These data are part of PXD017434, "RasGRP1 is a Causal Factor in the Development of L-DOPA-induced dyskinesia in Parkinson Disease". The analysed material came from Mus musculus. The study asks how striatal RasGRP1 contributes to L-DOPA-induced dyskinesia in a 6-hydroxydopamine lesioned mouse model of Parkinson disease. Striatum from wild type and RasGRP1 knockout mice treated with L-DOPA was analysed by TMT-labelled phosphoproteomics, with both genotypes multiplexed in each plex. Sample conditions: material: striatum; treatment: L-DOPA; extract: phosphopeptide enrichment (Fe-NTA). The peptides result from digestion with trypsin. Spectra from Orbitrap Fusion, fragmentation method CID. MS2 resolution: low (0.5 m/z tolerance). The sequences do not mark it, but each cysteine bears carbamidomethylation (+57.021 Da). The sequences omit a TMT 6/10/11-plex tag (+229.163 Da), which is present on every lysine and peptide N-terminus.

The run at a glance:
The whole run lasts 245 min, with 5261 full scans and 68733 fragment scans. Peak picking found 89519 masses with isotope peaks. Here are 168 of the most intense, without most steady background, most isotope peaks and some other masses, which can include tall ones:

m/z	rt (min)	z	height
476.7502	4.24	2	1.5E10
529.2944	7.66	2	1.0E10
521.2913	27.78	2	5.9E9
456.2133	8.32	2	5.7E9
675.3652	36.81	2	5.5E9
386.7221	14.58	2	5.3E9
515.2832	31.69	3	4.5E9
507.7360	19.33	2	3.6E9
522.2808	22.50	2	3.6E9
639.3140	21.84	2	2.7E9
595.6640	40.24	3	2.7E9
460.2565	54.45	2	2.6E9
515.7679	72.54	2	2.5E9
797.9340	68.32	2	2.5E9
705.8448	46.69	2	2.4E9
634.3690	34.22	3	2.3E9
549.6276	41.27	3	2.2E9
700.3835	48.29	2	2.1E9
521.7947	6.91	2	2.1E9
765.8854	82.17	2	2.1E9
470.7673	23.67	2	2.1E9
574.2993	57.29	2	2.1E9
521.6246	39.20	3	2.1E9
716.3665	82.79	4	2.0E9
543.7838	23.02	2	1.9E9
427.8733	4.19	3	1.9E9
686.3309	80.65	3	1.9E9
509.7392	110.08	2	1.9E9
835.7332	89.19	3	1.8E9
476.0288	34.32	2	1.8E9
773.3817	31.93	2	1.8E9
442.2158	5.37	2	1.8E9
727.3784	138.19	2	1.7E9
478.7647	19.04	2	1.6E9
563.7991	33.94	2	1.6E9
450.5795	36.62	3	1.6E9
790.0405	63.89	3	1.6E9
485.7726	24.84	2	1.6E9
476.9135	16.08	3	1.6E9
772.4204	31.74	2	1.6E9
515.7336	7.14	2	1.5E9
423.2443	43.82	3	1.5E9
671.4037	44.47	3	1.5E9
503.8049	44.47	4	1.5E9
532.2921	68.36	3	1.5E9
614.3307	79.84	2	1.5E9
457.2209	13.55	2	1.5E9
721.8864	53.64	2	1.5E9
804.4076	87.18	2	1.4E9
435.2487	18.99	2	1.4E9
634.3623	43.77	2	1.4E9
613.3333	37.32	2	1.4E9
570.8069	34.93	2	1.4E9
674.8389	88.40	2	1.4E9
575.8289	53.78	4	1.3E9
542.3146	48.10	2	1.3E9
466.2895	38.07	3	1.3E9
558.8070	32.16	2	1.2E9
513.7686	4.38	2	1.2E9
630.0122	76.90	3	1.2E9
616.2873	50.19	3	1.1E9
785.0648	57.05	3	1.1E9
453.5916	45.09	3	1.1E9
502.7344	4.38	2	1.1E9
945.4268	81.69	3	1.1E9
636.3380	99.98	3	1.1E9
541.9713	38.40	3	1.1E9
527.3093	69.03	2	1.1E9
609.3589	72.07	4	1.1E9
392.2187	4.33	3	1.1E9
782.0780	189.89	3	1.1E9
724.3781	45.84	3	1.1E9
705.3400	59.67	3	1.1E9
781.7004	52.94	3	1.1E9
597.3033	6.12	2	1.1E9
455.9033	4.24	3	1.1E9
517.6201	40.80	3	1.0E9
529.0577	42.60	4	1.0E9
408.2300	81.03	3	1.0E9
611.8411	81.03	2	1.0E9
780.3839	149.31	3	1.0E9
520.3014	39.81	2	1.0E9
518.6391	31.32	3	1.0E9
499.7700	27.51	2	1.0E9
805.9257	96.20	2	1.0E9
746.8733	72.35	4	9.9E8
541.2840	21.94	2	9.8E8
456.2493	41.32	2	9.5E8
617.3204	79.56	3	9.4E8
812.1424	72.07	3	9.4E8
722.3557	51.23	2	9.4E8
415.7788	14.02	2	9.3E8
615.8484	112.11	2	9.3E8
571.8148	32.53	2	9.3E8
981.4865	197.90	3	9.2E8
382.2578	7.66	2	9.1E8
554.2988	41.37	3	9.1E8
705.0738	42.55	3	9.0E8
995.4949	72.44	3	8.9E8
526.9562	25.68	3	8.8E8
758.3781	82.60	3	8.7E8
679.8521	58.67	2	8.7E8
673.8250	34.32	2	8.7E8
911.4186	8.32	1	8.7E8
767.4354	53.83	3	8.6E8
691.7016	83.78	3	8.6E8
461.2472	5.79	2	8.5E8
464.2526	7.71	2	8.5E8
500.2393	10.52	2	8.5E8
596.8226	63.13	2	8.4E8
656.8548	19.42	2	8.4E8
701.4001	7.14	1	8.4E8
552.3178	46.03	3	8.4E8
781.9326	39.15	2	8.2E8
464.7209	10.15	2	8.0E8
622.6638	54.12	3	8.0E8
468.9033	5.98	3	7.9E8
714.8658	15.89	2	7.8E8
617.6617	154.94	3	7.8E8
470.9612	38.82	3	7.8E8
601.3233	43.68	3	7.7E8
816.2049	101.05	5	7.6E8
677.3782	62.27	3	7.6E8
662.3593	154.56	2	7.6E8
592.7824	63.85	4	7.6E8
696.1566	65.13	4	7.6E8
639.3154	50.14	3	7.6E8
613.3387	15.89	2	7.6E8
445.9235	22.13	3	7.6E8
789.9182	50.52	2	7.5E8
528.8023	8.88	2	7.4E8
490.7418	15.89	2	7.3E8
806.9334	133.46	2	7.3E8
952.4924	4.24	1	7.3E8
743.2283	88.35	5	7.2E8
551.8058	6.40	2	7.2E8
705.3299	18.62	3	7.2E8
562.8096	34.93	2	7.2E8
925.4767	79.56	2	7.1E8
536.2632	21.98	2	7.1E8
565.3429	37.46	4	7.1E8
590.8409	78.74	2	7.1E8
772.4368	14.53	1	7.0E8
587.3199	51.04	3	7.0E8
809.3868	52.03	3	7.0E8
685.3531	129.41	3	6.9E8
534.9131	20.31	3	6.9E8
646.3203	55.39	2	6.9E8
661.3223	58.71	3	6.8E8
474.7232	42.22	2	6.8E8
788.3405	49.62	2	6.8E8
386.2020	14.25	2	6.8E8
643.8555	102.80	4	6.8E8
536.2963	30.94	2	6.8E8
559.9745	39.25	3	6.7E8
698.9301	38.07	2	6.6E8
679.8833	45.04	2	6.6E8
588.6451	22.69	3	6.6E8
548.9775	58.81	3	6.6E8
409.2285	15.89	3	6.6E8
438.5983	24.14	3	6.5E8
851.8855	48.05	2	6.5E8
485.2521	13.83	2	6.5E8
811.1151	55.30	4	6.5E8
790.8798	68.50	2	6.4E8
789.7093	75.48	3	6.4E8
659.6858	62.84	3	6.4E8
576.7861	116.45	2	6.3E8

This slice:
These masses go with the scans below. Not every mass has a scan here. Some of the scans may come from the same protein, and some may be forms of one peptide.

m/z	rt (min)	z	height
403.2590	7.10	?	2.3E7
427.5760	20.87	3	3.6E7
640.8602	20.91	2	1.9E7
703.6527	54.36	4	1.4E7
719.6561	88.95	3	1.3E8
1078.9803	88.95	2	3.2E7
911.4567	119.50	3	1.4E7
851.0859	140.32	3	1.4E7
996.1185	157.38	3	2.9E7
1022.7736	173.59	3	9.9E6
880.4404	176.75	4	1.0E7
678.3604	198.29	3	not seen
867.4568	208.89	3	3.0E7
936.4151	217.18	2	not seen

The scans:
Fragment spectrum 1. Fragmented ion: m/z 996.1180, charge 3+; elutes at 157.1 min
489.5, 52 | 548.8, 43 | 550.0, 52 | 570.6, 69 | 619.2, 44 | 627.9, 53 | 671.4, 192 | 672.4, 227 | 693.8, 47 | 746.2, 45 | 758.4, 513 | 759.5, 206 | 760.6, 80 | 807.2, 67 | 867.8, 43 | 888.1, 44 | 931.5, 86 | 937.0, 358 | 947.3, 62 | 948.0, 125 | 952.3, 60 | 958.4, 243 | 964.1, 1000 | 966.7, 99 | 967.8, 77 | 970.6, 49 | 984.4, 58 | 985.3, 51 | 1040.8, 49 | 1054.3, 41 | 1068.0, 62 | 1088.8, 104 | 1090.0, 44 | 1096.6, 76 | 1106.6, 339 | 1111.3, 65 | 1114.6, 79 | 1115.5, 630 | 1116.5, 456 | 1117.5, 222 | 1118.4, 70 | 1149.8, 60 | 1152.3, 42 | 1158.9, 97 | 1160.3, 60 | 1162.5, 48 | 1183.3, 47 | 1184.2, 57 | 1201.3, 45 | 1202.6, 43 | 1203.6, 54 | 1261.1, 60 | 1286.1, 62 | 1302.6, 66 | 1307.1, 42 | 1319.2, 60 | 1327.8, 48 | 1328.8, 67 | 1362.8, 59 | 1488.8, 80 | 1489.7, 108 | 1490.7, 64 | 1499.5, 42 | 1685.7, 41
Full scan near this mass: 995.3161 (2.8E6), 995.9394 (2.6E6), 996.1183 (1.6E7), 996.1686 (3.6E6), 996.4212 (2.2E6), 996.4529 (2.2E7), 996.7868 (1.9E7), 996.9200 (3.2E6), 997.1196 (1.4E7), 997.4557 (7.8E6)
Interpretation: GPPEGSETMPYIDES[Phospho]PTMSPQLSAR
Conf.: 75%
Other candidates: GPPEGSETMPYIDESPTMS[Phospho]PQLSAR (confidence 10%); GPPEGSETMPYIDESPT[Phospho]MSPQLSAR (confidence 5%)
The site of the modification is ambiguous.
Protein: Active breakpoint cluster region-related protein (Abr, Q5SSL4)
Marked peaks, taking the likeliest candidate: 671.4: y6 | 758.4: y7 | 627.9: y11²⁺ | 984.4: b8 | 1115.5: b9 | 1488.8: b12 | 1158.9: b19²⁺ | 1327.8: b22²⁺ | 1068.0: y19-H3PO4²⁺ | 966.7: b8-H2O | 759.5: y7 M+1 | 967.8: b8-H2O M+1 | 1116.5: b9 M+1

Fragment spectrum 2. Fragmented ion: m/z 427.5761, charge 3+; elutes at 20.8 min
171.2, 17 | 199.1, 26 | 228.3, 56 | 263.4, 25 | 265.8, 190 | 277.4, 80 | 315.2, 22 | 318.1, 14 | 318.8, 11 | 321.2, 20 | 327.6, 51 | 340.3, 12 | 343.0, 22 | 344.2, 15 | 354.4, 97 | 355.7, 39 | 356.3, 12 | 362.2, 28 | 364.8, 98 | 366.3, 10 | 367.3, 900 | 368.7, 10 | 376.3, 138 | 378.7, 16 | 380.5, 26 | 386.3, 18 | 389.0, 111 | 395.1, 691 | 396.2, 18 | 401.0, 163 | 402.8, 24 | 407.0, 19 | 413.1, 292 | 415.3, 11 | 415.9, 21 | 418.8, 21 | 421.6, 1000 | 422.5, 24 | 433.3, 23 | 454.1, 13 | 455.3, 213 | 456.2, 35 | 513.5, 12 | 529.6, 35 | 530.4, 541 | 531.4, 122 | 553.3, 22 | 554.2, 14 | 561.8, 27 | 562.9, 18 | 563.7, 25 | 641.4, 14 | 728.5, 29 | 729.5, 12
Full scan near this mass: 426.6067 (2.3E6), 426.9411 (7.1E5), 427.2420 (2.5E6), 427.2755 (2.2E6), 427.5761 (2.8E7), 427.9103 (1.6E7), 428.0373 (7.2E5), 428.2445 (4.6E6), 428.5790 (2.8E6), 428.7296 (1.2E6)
Interpretation: RS[Phospho]PTPGK
Conf.: 90%
Protein: Microtubule-associated protein 1A (Map1a, Q9QYR6)
Marked peaks: 433.3: y2 | 530.4: y3 | 265.8: y3²⁺ | 728.5: y5 | 364.8: y5²⁺ | 553.3: b2 | 277.4: b2²⁺ | 455.3: b2-H3PO4 | 228.3: b2-H3PO4²⁺ | 367.3: b4-H2O²⁺ | 376.3: y1 or b4²⁺ | 395.1: precursor-H3PO4³⁺ | 421.6: precursor-H2O³⁺ | 456.2: b2-H3PO4 M+1 | 531.4: y3 M+1 | 729.5: y5 M+1

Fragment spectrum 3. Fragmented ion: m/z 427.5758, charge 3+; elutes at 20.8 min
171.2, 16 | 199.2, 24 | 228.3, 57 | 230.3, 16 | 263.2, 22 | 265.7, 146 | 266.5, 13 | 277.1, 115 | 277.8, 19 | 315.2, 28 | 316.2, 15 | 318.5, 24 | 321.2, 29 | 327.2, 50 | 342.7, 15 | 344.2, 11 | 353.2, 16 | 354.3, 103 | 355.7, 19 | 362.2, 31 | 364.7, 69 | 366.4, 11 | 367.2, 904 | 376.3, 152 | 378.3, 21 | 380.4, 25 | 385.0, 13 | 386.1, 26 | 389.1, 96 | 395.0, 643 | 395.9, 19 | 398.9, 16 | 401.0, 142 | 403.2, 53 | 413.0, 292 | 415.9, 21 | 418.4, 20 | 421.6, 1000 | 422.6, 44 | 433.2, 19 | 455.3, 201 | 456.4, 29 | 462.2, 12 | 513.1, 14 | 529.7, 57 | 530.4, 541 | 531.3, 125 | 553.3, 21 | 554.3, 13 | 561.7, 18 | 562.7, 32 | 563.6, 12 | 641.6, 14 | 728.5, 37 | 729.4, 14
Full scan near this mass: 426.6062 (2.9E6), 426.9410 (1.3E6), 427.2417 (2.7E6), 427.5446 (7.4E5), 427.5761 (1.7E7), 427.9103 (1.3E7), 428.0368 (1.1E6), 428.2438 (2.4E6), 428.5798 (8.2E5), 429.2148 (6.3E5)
Same precursor as scan 2 and at about the same time. The peaks in common include scan 2's b2, y3, y3²⁺, y5 and y5²⁺.
Interpretation: RS[Phospho]PTPGK
Conf.: 99%
Protein: Microtubule-associated protein 1A (Map1a, Q9QYR6)
Marked peaks: 530.4: y3 | 265.7: y3²⁺ | 728.5: y5 | 364.7: y5²⁺ | 386.1: b1 | 553.3: b2 | 455.3: b2-H3PO4 | 228.3: b2-H3PO4²⁺ | 327.2: b4-H3PO4²⁺ | 367.2: b4-H2O²⁺ | 277.1: b2²⁺ or b3-H3PO4²⁺ | 376.3: y1 or b4²⁺ | 395.0: precursor-H3PO4³⁺ | 421.6: precursor-H2O³⁺ | 456.4: b2-H3PO4 M+1 | 531.3: y3 M+1 | 729.4: y5 M+1

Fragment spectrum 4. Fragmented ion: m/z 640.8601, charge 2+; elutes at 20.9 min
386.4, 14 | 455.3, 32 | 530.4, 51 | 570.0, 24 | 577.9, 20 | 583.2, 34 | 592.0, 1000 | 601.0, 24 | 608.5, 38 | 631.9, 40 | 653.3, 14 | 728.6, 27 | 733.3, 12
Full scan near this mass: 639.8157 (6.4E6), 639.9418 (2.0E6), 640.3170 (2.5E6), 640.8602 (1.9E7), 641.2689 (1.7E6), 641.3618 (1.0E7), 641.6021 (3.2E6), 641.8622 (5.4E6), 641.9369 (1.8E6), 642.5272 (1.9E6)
The same neutral mass as scan 3, at another charge and at about the same time. The peaks in common include that scan's b1, y3 and y5.
Interpretation: RS[Phospho]PTPGK
Conf.: 98%
Protein: Microtubule-associated protein 1A (Map1a, Q9QYR6)
Marked peaks: 530.4: y3 | 728.6: y5 | 386.4: b1 | 455.3: b2-H3PO4 | 592.0: precursor-H3PO4²⁺

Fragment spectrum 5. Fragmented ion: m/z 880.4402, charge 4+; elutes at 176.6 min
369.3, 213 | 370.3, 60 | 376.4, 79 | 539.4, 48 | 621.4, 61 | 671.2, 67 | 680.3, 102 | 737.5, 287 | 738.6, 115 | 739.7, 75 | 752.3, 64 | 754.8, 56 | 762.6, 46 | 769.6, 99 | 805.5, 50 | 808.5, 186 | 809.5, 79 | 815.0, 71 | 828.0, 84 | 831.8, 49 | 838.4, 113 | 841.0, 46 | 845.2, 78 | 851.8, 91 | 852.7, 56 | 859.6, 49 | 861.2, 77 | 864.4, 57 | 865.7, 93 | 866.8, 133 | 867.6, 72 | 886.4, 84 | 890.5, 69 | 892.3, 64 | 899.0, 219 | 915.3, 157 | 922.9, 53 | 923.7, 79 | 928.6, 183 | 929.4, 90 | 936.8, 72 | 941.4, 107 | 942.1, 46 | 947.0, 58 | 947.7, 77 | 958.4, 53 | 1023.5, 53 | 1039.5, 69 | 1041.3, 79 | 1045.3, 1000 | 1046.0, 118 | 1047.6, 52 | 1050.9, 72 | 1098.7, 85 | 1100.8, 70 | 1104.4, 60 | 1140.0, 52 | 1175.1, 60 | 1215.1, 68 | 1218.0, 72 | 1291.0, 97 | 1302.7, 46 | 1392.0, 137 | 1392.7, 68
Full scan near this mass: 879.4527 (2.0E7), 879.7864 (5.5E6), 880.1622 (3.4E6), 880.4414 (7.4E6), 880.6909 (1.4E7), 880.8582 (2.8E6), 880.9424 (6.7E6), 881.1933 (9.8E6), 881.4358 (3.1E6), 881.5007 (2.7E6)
Interpretation: ELSSAVS[Phospho]PPNLHSDTPTFSYASLAGPTIPPR
Conf.: 25%
Other candidates: ELSSAVSPPNLHSDT[Phospho]PTFSYASLAGPTIPPR (confidence 20%); ELSSAVSPPNLHSDTPTFSY[Phospho]ASLAGPTIPPR (confidence 10%); ELSSAVSPPNLHSDTPTFSYAS[Phospho]LAGPTIPPR (confidence 10%); anything else (confidence 35%)
The site of the modification is ambiguous.
Protein: Microtubule-associated protein 1A (Map1a, Q9QYR6), if the peptide is right
Marked peaks, taking the likeliest candidate: 369.3: y3 | 680.3: y6 | 737.5: y7 | 808.5: y8 | 838.4: y16²⁺ | 815.0: b13²⁺ | 1392.0: b24²⁺ | 370.3: y3 M+1 | 738.6: y7 M+1 | 809.5: y8 M+1

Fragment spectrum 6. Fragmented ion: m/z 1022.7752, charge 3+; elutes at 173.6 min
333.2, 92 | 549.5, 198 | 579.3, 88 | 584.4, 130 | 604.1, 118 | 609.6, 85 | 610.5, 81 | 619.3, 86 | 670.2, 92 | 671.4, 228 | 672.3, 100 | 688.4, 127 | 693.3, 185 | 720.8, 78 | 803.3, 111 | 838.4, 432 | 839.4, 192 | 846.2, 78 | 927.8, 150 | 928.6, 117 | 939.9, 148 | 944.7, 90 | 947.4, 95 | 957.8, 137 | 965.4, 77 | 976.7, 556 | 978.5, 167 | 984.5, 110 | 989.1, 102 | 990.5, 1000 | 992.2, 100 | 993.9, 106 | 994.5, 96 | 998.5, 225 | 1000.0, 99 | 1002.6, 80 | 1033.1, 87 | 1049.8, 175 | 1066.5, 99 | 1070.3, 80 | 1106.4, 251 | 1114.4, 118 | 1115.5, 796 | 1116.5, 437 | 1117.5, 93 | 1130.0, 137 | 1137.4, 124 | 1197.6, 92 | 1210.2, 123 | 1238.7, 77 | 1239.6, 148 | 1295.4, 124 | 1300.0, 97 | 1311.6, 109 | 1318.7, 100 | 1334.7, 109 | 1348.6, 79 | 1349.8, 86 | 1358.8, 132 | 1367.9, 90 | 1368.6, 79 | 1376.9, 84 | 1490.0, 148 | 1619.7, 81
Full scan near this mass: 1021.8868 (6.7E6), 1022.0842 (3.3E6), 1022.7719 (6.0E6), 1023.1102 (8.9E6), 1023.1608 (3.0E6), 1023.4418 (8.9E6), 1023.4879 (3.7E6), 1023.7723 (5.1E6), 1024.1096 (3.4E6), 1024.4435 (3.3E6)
Interpretation: GPPEGSETMPYIDES[Phospho]PTMS[Phospho]PQLSAR
Conf.: 85%
Other candidates: anything else (confidence 15%)
Protein: Active breakpoint cluster region-related protein (Abr, Q5SSL4)
Marked peaks: 333.2: y3 | 671.4: y6 | 838.4: y7 | 1070.3: y9 | 584.4: y10²⁺ | 1334.7: y11 | 846.2: y14²⁺ | 976.7: y16²⁺ | 984.5: b8 | 1115.5: b9 | 1049.8: b17²⁺ | 1367.9: b22²⁺ | 1033.1: y17-H2O²⁺ | 1318.7: b22-H3PO4²⁺ | 927.8: y15²⁺ or y16-H3PO4²⁺ | 990.5: precursor-H3PO4³⁺ | 672.3: y6 M+1 | 839.4: y7 M+1 | 1116.5: b9 M+1

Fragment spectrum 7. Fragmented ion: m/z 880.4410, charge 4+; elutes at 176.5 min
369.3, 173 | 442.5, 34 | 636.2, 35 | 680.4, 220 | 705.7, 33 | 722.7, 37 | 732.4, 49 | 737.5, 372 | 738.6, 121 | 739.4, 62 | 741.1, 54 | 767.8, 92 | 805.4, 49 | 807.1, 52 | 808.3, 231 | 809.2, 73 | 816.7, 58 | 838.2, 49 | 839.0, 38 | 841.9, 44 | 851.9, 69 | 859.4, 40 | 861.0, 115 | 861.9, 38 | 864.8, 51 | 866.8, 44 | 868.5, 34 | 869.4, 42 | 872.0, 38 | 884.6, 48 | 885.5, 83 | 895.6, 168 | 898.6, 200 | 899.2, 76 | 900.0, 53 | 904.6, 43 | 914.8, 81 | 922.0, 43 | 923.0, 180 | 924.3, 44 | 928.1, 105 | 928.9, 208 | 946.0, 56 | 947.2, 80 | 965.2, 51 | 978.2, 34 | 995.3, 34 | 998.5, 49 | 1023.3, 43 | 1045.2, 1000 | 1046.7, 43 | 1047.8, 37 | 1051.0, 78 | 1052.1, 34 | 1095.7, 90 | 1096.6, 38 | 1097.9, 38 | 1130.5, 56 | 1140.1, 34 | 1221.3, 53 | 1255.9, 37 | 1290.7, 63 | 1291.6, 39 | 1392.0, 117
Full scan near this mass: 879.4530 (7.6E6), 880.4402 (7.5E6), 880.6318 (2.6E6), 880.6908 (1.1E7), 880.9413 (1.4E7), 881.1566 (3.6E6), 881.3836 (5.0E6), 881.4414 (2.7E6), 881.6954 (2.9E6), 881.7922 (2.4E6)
Interpretation: ELSSAVS[Phospho]PPNLHSDTPTFSYASLAGPTIPPR
Conf.: 75%
Other candidates: ELSS[Phospho]AVSPPNLHSDTPTFSYASLAGPTIPPR (confidence 10%); ELS[Phospho]SAVSPPNLHSDTPTFSYASLAGPTIPPR (confidence 10%)
The site of the modification is ambiguous.
Protein: Microtubule-associated protein 1A (Map1a, Q9QYR6)
Marked peaks, taking the likeliest candidate: 369.3: y3 | 680.4: y6 | 737.5: y7 | 808.3: y8 | 838.2: y16²⁺ | 946.0: y18²⁺ | 1095.7: b18²⁺ | 1392.0: b24²⁺ | 885.5: b7-H3PO4 | 722.7: b12-H3PO4²⁺ | 1046.7: b18-H3PO4²⁺ | 914.8: b15-NH3²⁺ or b25-H3PO4³⁺ | 923.0: b15²⁺ or b16-H3PO4²⁺ | 738.6: y7 M+1 | 809.2: y8 M+1

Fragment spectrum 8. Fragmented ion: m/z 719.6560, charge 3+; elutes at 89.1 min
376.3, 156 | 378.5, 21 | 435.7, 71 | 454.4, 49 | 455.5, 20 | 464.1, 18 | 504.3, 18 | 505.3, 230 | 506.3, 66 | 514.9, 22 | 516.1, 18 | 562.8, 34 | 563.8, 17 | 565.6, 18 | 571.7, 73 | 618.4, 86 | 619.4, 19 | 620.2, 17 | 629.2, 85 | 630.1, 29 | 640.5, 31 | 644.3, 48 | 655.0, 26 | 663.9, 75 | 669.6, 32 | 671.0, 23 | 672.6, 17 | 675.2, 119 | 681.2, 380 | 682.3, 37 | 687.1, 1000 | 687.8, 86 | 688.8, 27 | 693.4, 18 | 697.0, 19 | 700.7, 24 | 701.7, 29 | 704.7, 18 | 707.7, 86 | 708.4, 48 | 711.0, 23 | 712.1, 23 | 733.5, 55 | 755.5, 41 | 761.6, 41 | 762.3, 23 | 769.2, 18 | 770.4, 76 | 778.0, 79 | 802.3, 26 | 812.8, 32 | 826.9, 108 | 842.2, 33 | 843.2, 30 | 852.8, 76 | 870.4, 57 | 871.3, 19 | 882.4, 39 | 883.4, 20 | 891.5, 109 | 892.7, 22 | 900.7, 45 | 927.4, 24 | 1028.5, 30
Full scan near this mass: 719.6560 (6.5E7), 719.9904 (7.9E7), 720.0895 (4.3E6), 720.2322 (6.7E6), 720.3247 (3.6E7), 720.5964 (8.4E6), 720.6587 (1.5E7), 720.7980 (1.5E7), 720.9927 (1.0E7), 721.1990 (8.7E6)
Interpretation: SHWDDGTNDS[Phospho]DLEK
Conf.: 99%
Protein: Microtubule-associated protein 1A (Map1a, Q9QYR6)
Marked peaks: 376.3: y1 | 505.3: y2 | 618.4: y3 | 733.5: y4 | 644.3: y9²⁺ | 454.4: b2 | 640.5: b3 | 755.5: b4 | 870.4: b5 | 927.4: b6 | 1028.5: b7 | 514.9: b7²⁺ | 571.7: b8²⁺ | 629.2: b9²⁺ | 770.4: b11²⁺ | 826.9: b12²⁺ | 891.5: b13²⁺ | 663.9: b10-H3PO4²⁺ | 778.0: b12-H3PO4²⁺ | 687.1: precursor-H3PO4³⁺ | 455.5: b2 M+1 | 506.3: y2 M+1 | 619.4: y3 M+1 | 871.3: b5 M+1

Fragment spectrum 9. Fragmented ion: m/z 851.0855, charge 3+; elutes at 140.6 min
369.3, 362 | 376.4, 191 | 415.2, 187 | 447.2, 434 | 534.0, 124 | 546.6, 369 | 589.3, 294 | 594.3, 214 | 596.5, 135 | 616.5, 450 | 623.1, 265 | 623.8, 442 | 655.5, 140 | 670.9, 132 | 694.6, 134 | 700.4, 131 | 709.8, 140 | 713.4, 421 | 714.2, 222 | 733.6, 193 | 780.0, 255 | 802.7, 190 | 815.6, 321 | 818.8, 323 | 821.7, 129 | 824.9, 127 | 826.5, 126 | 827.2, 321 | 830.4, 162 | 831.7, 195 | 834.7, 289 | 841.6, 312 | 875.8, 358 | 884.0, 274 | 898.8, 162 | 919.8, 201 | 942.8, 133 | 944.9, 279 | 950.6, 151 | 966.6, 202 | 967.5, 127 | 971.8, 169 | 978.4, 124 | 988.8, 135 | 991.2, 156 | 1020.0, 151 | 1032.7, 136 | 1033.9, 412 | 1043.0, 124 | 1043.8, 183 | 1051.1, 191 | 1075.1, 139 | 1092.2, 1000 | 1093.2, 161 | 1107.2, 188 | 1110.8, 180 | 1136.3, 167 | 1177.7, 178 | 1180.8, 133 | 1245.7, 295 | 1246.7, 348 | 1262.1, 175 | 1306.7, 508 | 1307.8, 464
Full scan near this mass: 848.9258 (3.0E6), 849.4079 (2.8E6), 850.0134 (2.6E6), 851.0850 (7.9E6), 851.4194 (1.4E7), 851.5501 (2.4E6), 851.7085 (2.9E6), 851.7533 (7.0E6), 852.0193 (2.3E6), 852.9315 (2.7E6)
Interpretation: QEPEPGPNVEPSFT[Phospho]PPAVPPR
Conf.: 60%
Other candidates: QEPEPGPNVEPS[Phospho]FTPPAVPPR (confidence 30%)
The site of the modification is ambiguous.
Protein: Microtubule-associated protein 1A (Map1a, Q9QYR6)
Marked peaks, taking the likeliest candidate: 369.3: y3 | 733.6: y7 | 1245.7: y11 | 623.8: y11²⁺ | 713.4: b4 | 1177.7: b9 | 1306.7: b10 | 1092.2: b18²⁺ | 1033.9: b17-H2O²⁺ | 818.8: precursor-H3PO4³⁺ | 714.2: b4 M+1 | 1307.8: b10 M+1

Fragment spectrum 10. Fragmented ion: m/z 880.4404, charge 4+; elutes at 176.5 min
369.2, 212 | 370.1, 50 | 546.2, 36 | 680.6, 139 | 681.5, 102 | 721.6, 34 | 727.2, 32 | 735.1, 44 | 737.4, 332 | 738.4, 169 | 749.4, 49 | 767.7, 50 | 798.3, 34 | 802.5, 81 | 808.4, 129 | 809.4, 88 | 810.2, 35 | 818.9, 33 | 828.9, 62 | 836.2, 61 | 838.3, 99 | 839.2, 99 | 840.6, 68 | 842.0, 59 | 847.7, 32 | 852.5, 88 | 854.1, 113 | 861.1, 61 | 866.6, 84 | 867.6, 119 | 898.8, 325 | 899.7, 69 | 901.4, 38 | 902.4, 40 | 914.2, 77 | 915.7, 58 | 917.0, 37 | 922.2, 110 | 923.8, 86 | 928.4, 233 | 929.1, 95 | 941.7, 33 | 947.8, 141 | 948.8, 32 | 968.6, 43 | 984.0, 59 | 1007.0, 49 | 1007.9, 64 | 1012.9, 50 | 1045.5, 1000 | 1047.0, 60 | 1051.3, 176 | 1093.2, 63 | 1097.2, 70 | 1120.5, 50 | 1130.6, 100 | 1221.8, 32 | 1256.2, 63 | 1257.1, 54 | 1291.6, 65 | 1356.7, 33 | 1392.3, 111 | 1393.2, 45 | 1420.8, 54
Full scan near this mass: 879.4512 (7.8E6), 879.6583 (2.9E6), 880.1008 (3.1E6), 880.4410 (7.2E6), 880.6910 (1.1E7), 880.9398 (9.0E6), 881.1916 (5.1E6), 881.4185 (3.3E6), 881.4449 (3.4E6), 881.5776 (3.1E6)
Interpretation: ELSSAVS[Phospho]PPNLHSDTPTFSYASLAGPTIPPR
Conf.: 45%
Other candidates: ELSSAVSPPNLHSDT[Phospho]PTFSYASLAGPTIPPR (confidence 10%); ELSS[Phospho]AVSPPNLHSDTPTFSYASLAGPTIPPR (confidence 10%); ELS[Phospho]SAVSPPNLHSDTPTFSYASLAGPTIPPR (confidence 5%); anything else (confidence 30%)
The site of the modification is ambiguous.
Protein: Microtubule-associated protein 1A (Map1a, Q9QYR6), if the peptide is right
Marked peaks, taking the likeliest candidate: 369.2: y3 | 680.6: y6 | 737.4: y7 | 808.4: y8 | 838.3: y16²⁺ | 1291.6: b10 | 1256.2: b21²⁺ | 370.1: y3 M+1 | 738.4: y7 M+1

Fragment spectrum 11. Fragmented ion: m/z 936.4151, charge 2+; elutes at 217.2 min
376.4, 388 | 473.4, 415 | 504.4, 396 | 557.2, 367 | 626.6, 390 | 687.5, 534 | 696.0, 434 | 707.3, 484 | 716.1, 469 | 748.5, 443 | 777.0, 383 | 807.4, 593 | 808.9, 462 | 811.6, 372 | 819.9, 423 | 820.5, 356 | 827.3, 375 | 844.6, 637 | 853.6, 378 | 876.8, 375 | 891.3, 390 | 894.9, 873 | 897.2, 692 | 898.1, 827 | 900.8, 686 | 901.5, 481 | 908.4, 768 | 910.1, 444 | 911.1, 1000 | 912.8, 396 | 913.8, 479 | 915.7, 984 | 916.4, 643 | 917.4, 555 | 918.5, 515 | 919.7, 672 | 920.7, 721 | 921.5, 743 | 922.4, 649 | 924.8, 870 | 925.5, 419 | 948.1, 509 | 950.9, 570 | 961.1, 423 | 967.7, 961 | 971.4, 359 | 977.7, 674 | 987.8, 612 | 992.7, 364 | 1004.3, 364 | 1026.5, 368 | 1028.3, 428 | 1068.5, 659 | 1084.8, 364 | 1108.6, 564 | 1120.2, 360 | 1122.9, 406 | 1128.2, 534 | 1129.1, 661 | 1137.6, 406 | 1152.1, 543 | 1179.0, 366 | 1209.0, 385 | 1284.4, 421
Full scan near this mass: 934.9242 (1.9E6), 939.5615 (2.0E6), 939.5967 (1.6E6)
Interpretation: DPT[Phospho]PSSGNSYT[Phospho]K
Conf.: 35%
Other candidates: DPT[Phospho]PSSGNS[Phospho]YTK (confidence 15%); DPTPS[Phospho]SGNSYT[Phospho]K (confidence 10%); DPTPSS[Phospho]GNSYT[Phospho]K (confidence 10%); anything else (confidence 30%)
The site of the modification is ambiguous.
Protein: Sr513 protein (sr513, Q9ER83), if the peptide is right
Marked peaks, taking the likeliest candidate: 376.4: y1 | 557.2: y2 | 921.5: y5 | 807.4: y4 or b5

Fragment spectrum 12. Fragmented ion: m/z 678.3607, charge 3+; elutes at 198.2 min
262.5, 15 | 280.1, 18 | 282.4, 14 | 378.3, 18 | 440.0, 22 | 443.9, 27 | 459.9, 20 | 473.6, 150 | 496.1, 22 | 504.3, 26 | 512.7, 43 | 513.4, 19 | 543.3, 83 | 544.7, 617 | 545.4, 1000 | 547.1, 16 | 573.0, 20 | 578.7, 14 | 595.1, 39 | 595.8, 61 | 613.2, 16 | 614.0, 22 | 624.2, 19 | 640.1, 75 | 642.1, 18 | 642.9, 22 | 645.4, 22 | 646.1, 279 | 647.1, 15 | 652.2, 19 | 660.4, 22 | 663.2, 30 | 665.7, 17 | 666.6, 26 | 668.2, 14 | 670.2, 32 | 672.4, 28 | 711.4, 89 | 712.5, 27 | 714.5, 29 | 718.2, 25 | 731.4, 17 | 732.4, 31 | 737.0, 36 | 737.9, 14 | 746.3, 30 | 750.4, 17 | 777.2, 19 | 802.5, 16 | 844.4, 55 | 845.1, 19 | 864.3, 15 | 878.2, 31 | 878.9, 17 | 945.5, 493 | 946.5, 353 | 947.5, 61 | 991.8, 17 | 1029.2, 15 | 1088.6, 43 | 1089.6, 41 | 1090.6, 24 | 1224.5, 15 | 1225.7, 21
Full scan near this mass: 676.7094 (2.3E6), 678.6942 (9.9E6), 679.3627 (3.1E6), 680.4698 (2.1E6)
Interpretation: SLWDLTPLS[Phospho]PAPLASR
Conf.: 99%
Protein: Microtubule-associated protein 1A (Map1a, Q9QYR6)
Marked peaks: 543.3: y5 | 711.4: y7 | 1088.6: y10 | 544.7: y10²⁺ | 844.4: b5 | 945.5: b6 | 473.6: b6²⁺ | 642.9: y12-H2O²⁺ | 660.4: y13-H3PO4²⁺ | 737.0: b11-H2O²⁺ | 646.1: precursor-H3PO4³⁺ | 672.4: precursor-H2O³⁺ | 712.5: y7 M+1 | 946.5: b6 M+1

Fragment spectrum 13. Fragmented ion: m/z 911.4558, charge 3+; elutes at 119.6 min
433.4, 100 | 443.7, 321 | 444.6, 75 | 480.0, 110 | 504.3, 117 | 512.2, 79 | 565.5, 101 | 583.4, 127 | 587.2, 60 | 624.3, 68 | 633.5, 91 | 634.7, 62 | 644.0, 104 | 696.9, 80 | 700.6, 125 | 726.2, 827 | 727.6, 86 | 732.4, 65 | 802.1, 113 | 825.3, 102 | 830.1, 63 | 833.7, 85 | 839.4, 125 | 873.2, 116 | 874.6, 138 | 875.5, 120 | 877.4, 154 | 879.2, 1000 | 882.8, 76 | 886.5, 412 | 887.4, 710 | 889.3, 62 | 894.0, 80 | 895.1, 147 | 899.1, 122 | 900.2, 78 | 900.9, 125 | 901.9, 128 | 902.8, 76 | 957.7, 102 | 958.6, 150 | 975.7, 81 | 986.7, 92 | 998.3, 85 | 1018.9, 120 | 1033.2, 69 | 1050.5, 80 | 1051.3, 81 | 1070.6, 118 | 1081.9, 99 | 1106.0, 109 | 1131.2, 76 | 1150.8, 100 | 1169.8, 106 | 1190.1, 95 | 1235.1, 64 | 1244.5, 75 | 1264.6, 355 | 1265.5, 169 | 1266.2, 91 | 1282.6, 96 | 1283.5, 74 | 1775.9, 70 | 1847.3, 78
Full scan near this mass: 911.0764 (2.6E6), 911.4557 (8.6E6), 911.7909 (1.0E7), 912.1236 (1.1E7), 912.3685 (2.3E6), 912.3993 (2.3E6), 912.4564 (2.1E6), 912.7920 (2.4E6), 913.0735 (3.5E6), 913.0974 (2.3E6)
Interpretation: SQGGGDSVS[Phospho]PTPPEGLAPGVEAGK
Conf.: 60%
Other candidates: SQGGGDS[Phospho]VSPTPPEGLAPGVEAGK (confidence 20%); S[Phospho]QGGGDSVSPTPPEGLAPGVEAGK (confidence 5%); anything else (confidence 15%)
The site of the modification is ambiguous.
Protein: Active breakpoint cluster region-related protein (Abr, Q5SSL4)
Marked peaks, taking the likeliest candidate: 433.4: y2 | 504.3: y3 | 633.5: y4 | 732.4: y5 | 886.5: y7 | 443.7: y7²⁺ | 957.7: y8 | 1070.6: y9 | 726.2: y13²⁺ | 825.3: y15²⁺ | 1282.6: b11 | 1775.9: b16 | 1150.8: b22²⁺ | 1264.6: b11-H2O | 839.4: b16-H3PO4²⁺ | 1106.0: b21-H2O²⁺ | 879.2: precursor-H3PO4³⁺ | 1265.5: b11-H2O M+1 | 1283.5: b11 M+1

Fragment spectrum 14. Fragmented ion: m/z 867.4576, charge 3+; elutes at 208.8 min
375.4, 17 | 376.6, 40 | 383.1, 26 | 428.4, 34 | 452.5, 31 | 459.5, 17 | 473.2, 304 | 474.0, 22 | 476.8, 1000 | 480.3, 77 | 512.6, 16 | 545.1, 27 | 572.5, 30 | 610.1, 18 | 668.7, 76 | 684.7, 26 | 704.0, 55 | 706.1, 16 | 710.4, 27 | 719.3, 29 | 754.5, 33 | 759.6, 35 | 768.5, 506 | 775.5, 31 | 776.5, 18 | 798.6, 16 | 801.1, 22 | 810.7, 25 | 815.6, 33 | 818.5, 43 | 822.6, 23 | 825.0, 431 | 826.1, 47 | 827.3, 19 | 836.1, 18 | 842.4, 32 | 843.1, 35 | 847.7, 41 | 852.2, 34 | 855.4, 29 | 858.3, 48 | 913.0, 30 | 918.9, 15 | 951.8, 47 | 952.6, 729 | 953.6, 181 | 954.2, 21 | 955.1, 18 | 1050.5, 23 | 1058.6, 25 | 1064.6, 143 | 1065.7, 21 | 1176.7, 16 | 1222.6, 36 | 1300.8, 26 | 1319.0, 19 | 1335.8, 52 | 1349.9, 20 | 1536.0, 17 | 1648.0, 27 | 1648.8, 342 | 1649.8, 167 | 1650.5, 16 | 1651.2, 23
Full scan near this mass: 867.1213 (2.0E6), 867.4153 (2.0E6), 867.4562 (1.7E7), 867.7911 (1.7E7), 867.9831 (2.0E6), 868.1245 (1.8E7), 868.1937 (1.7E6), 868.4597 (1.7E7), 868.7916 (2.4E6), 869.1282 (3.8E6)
Interpretation: NEPTT[Phospho]PSWLAEIPPWVPK
Conf.: 65%
Other candidates: NEPT[Phospho]TPSWLAEIPPWVPK (confidence 20%); NEPTTPS[Phospho]WLAEIPPWVPK (confidence 10%)
The site of the modification is ambiguous.
Protein: Microtubule-associated protein 1A (Map1a, Q9QYR6)
Marked peaks, taking the likeliest candidate: 572.5: y3 | 855.4: y5 | 428.4: y5²⁺ | 952.6: y6 | 476.8: y6²⁺ | 852.2: b5 | 1222.6: b8 | 1335.8: b9 | 704.0: b10²⁺ | 768.5: b11²⁺ | 1648.8: b12 | 825.0: b12²⁺ | 754.5: b5-H3PO4 | 719.3: b11-H3PO4²⁺ | 759.6: b11-H2O²⁺ | 1648.0: b13-H3PO4 | 913.0: b14-H2O²⁺ | 473.2: y2 or b2 | 1064.6: y16²⁺ or b16²⁺ | 953.6: y6 M+1 | 1649.8: b12 M+1

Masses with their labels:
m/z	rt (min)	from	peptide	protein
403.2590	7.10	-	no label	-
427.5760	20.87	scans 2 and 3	RS[Phospho]PTPGK	Map1a
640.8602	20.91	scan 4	RS[Phospho]PTPGK	Map1a
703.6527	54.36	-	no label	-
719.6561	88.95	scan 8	SHWDDGTNDS[Phospho]DLEK	Map1a
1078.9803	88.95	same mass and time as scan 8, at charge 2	SHWDDGTNDS[Phospho]DLEK	Map1a
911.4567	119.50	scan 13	SQGGGDSVS[Phospho]PTPPEGLAPGVEAGK (site uncertain)	Abr
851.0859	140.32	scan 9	QEPEPGPNVEPSFT[Phospho]PPAVPPR (site uncertain)	Map1a
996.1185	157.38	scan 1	GPPEGSETMPYIDES[Phospho]PTMSPQLSAR (site uncertain)	Abr
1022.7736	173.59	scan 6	GPPEGSETMPYIDES[Phospho]PTMS[Phospho]PQLSAR	Abr
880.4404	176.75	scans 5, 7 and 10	ELSSAVS[Phospho]PPNLHSDTPTFSYASLAGPTIPPR (site uncertain)	Map1a
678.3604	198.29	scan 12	SLWDLTPLS[Phospho]PAPLASR	Map1a
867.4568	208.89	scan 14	NEPTT[Phospho]PSWLAEIPPWVPK (site uncertain)	Map1a
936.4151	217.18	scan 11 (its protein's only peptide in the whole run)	DPT[Phospho]PSSGNSYT[Phospho]K (only a guess)	sr513, if the peptide is right (rests on one peptide)

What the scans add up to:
- Scans 1, 6 and 13: 2 peptides of Active breakpoint cluster region-related protein (Abr, Q5SSL4). These scans cover residues 39-87 of its 859 residues.
- Scans 2, 3, 4, 7, 8, 9, 12 and 14: 6 peptides of Microtubule-associated protein 1A (Map1a, Q9QYR6). These scans cover residues 1802-1819, 1987-2038, 2073-2086, 2273-2288 and 2602-2608 of its 2776 residues. Scans 5 and 10 may belong here too.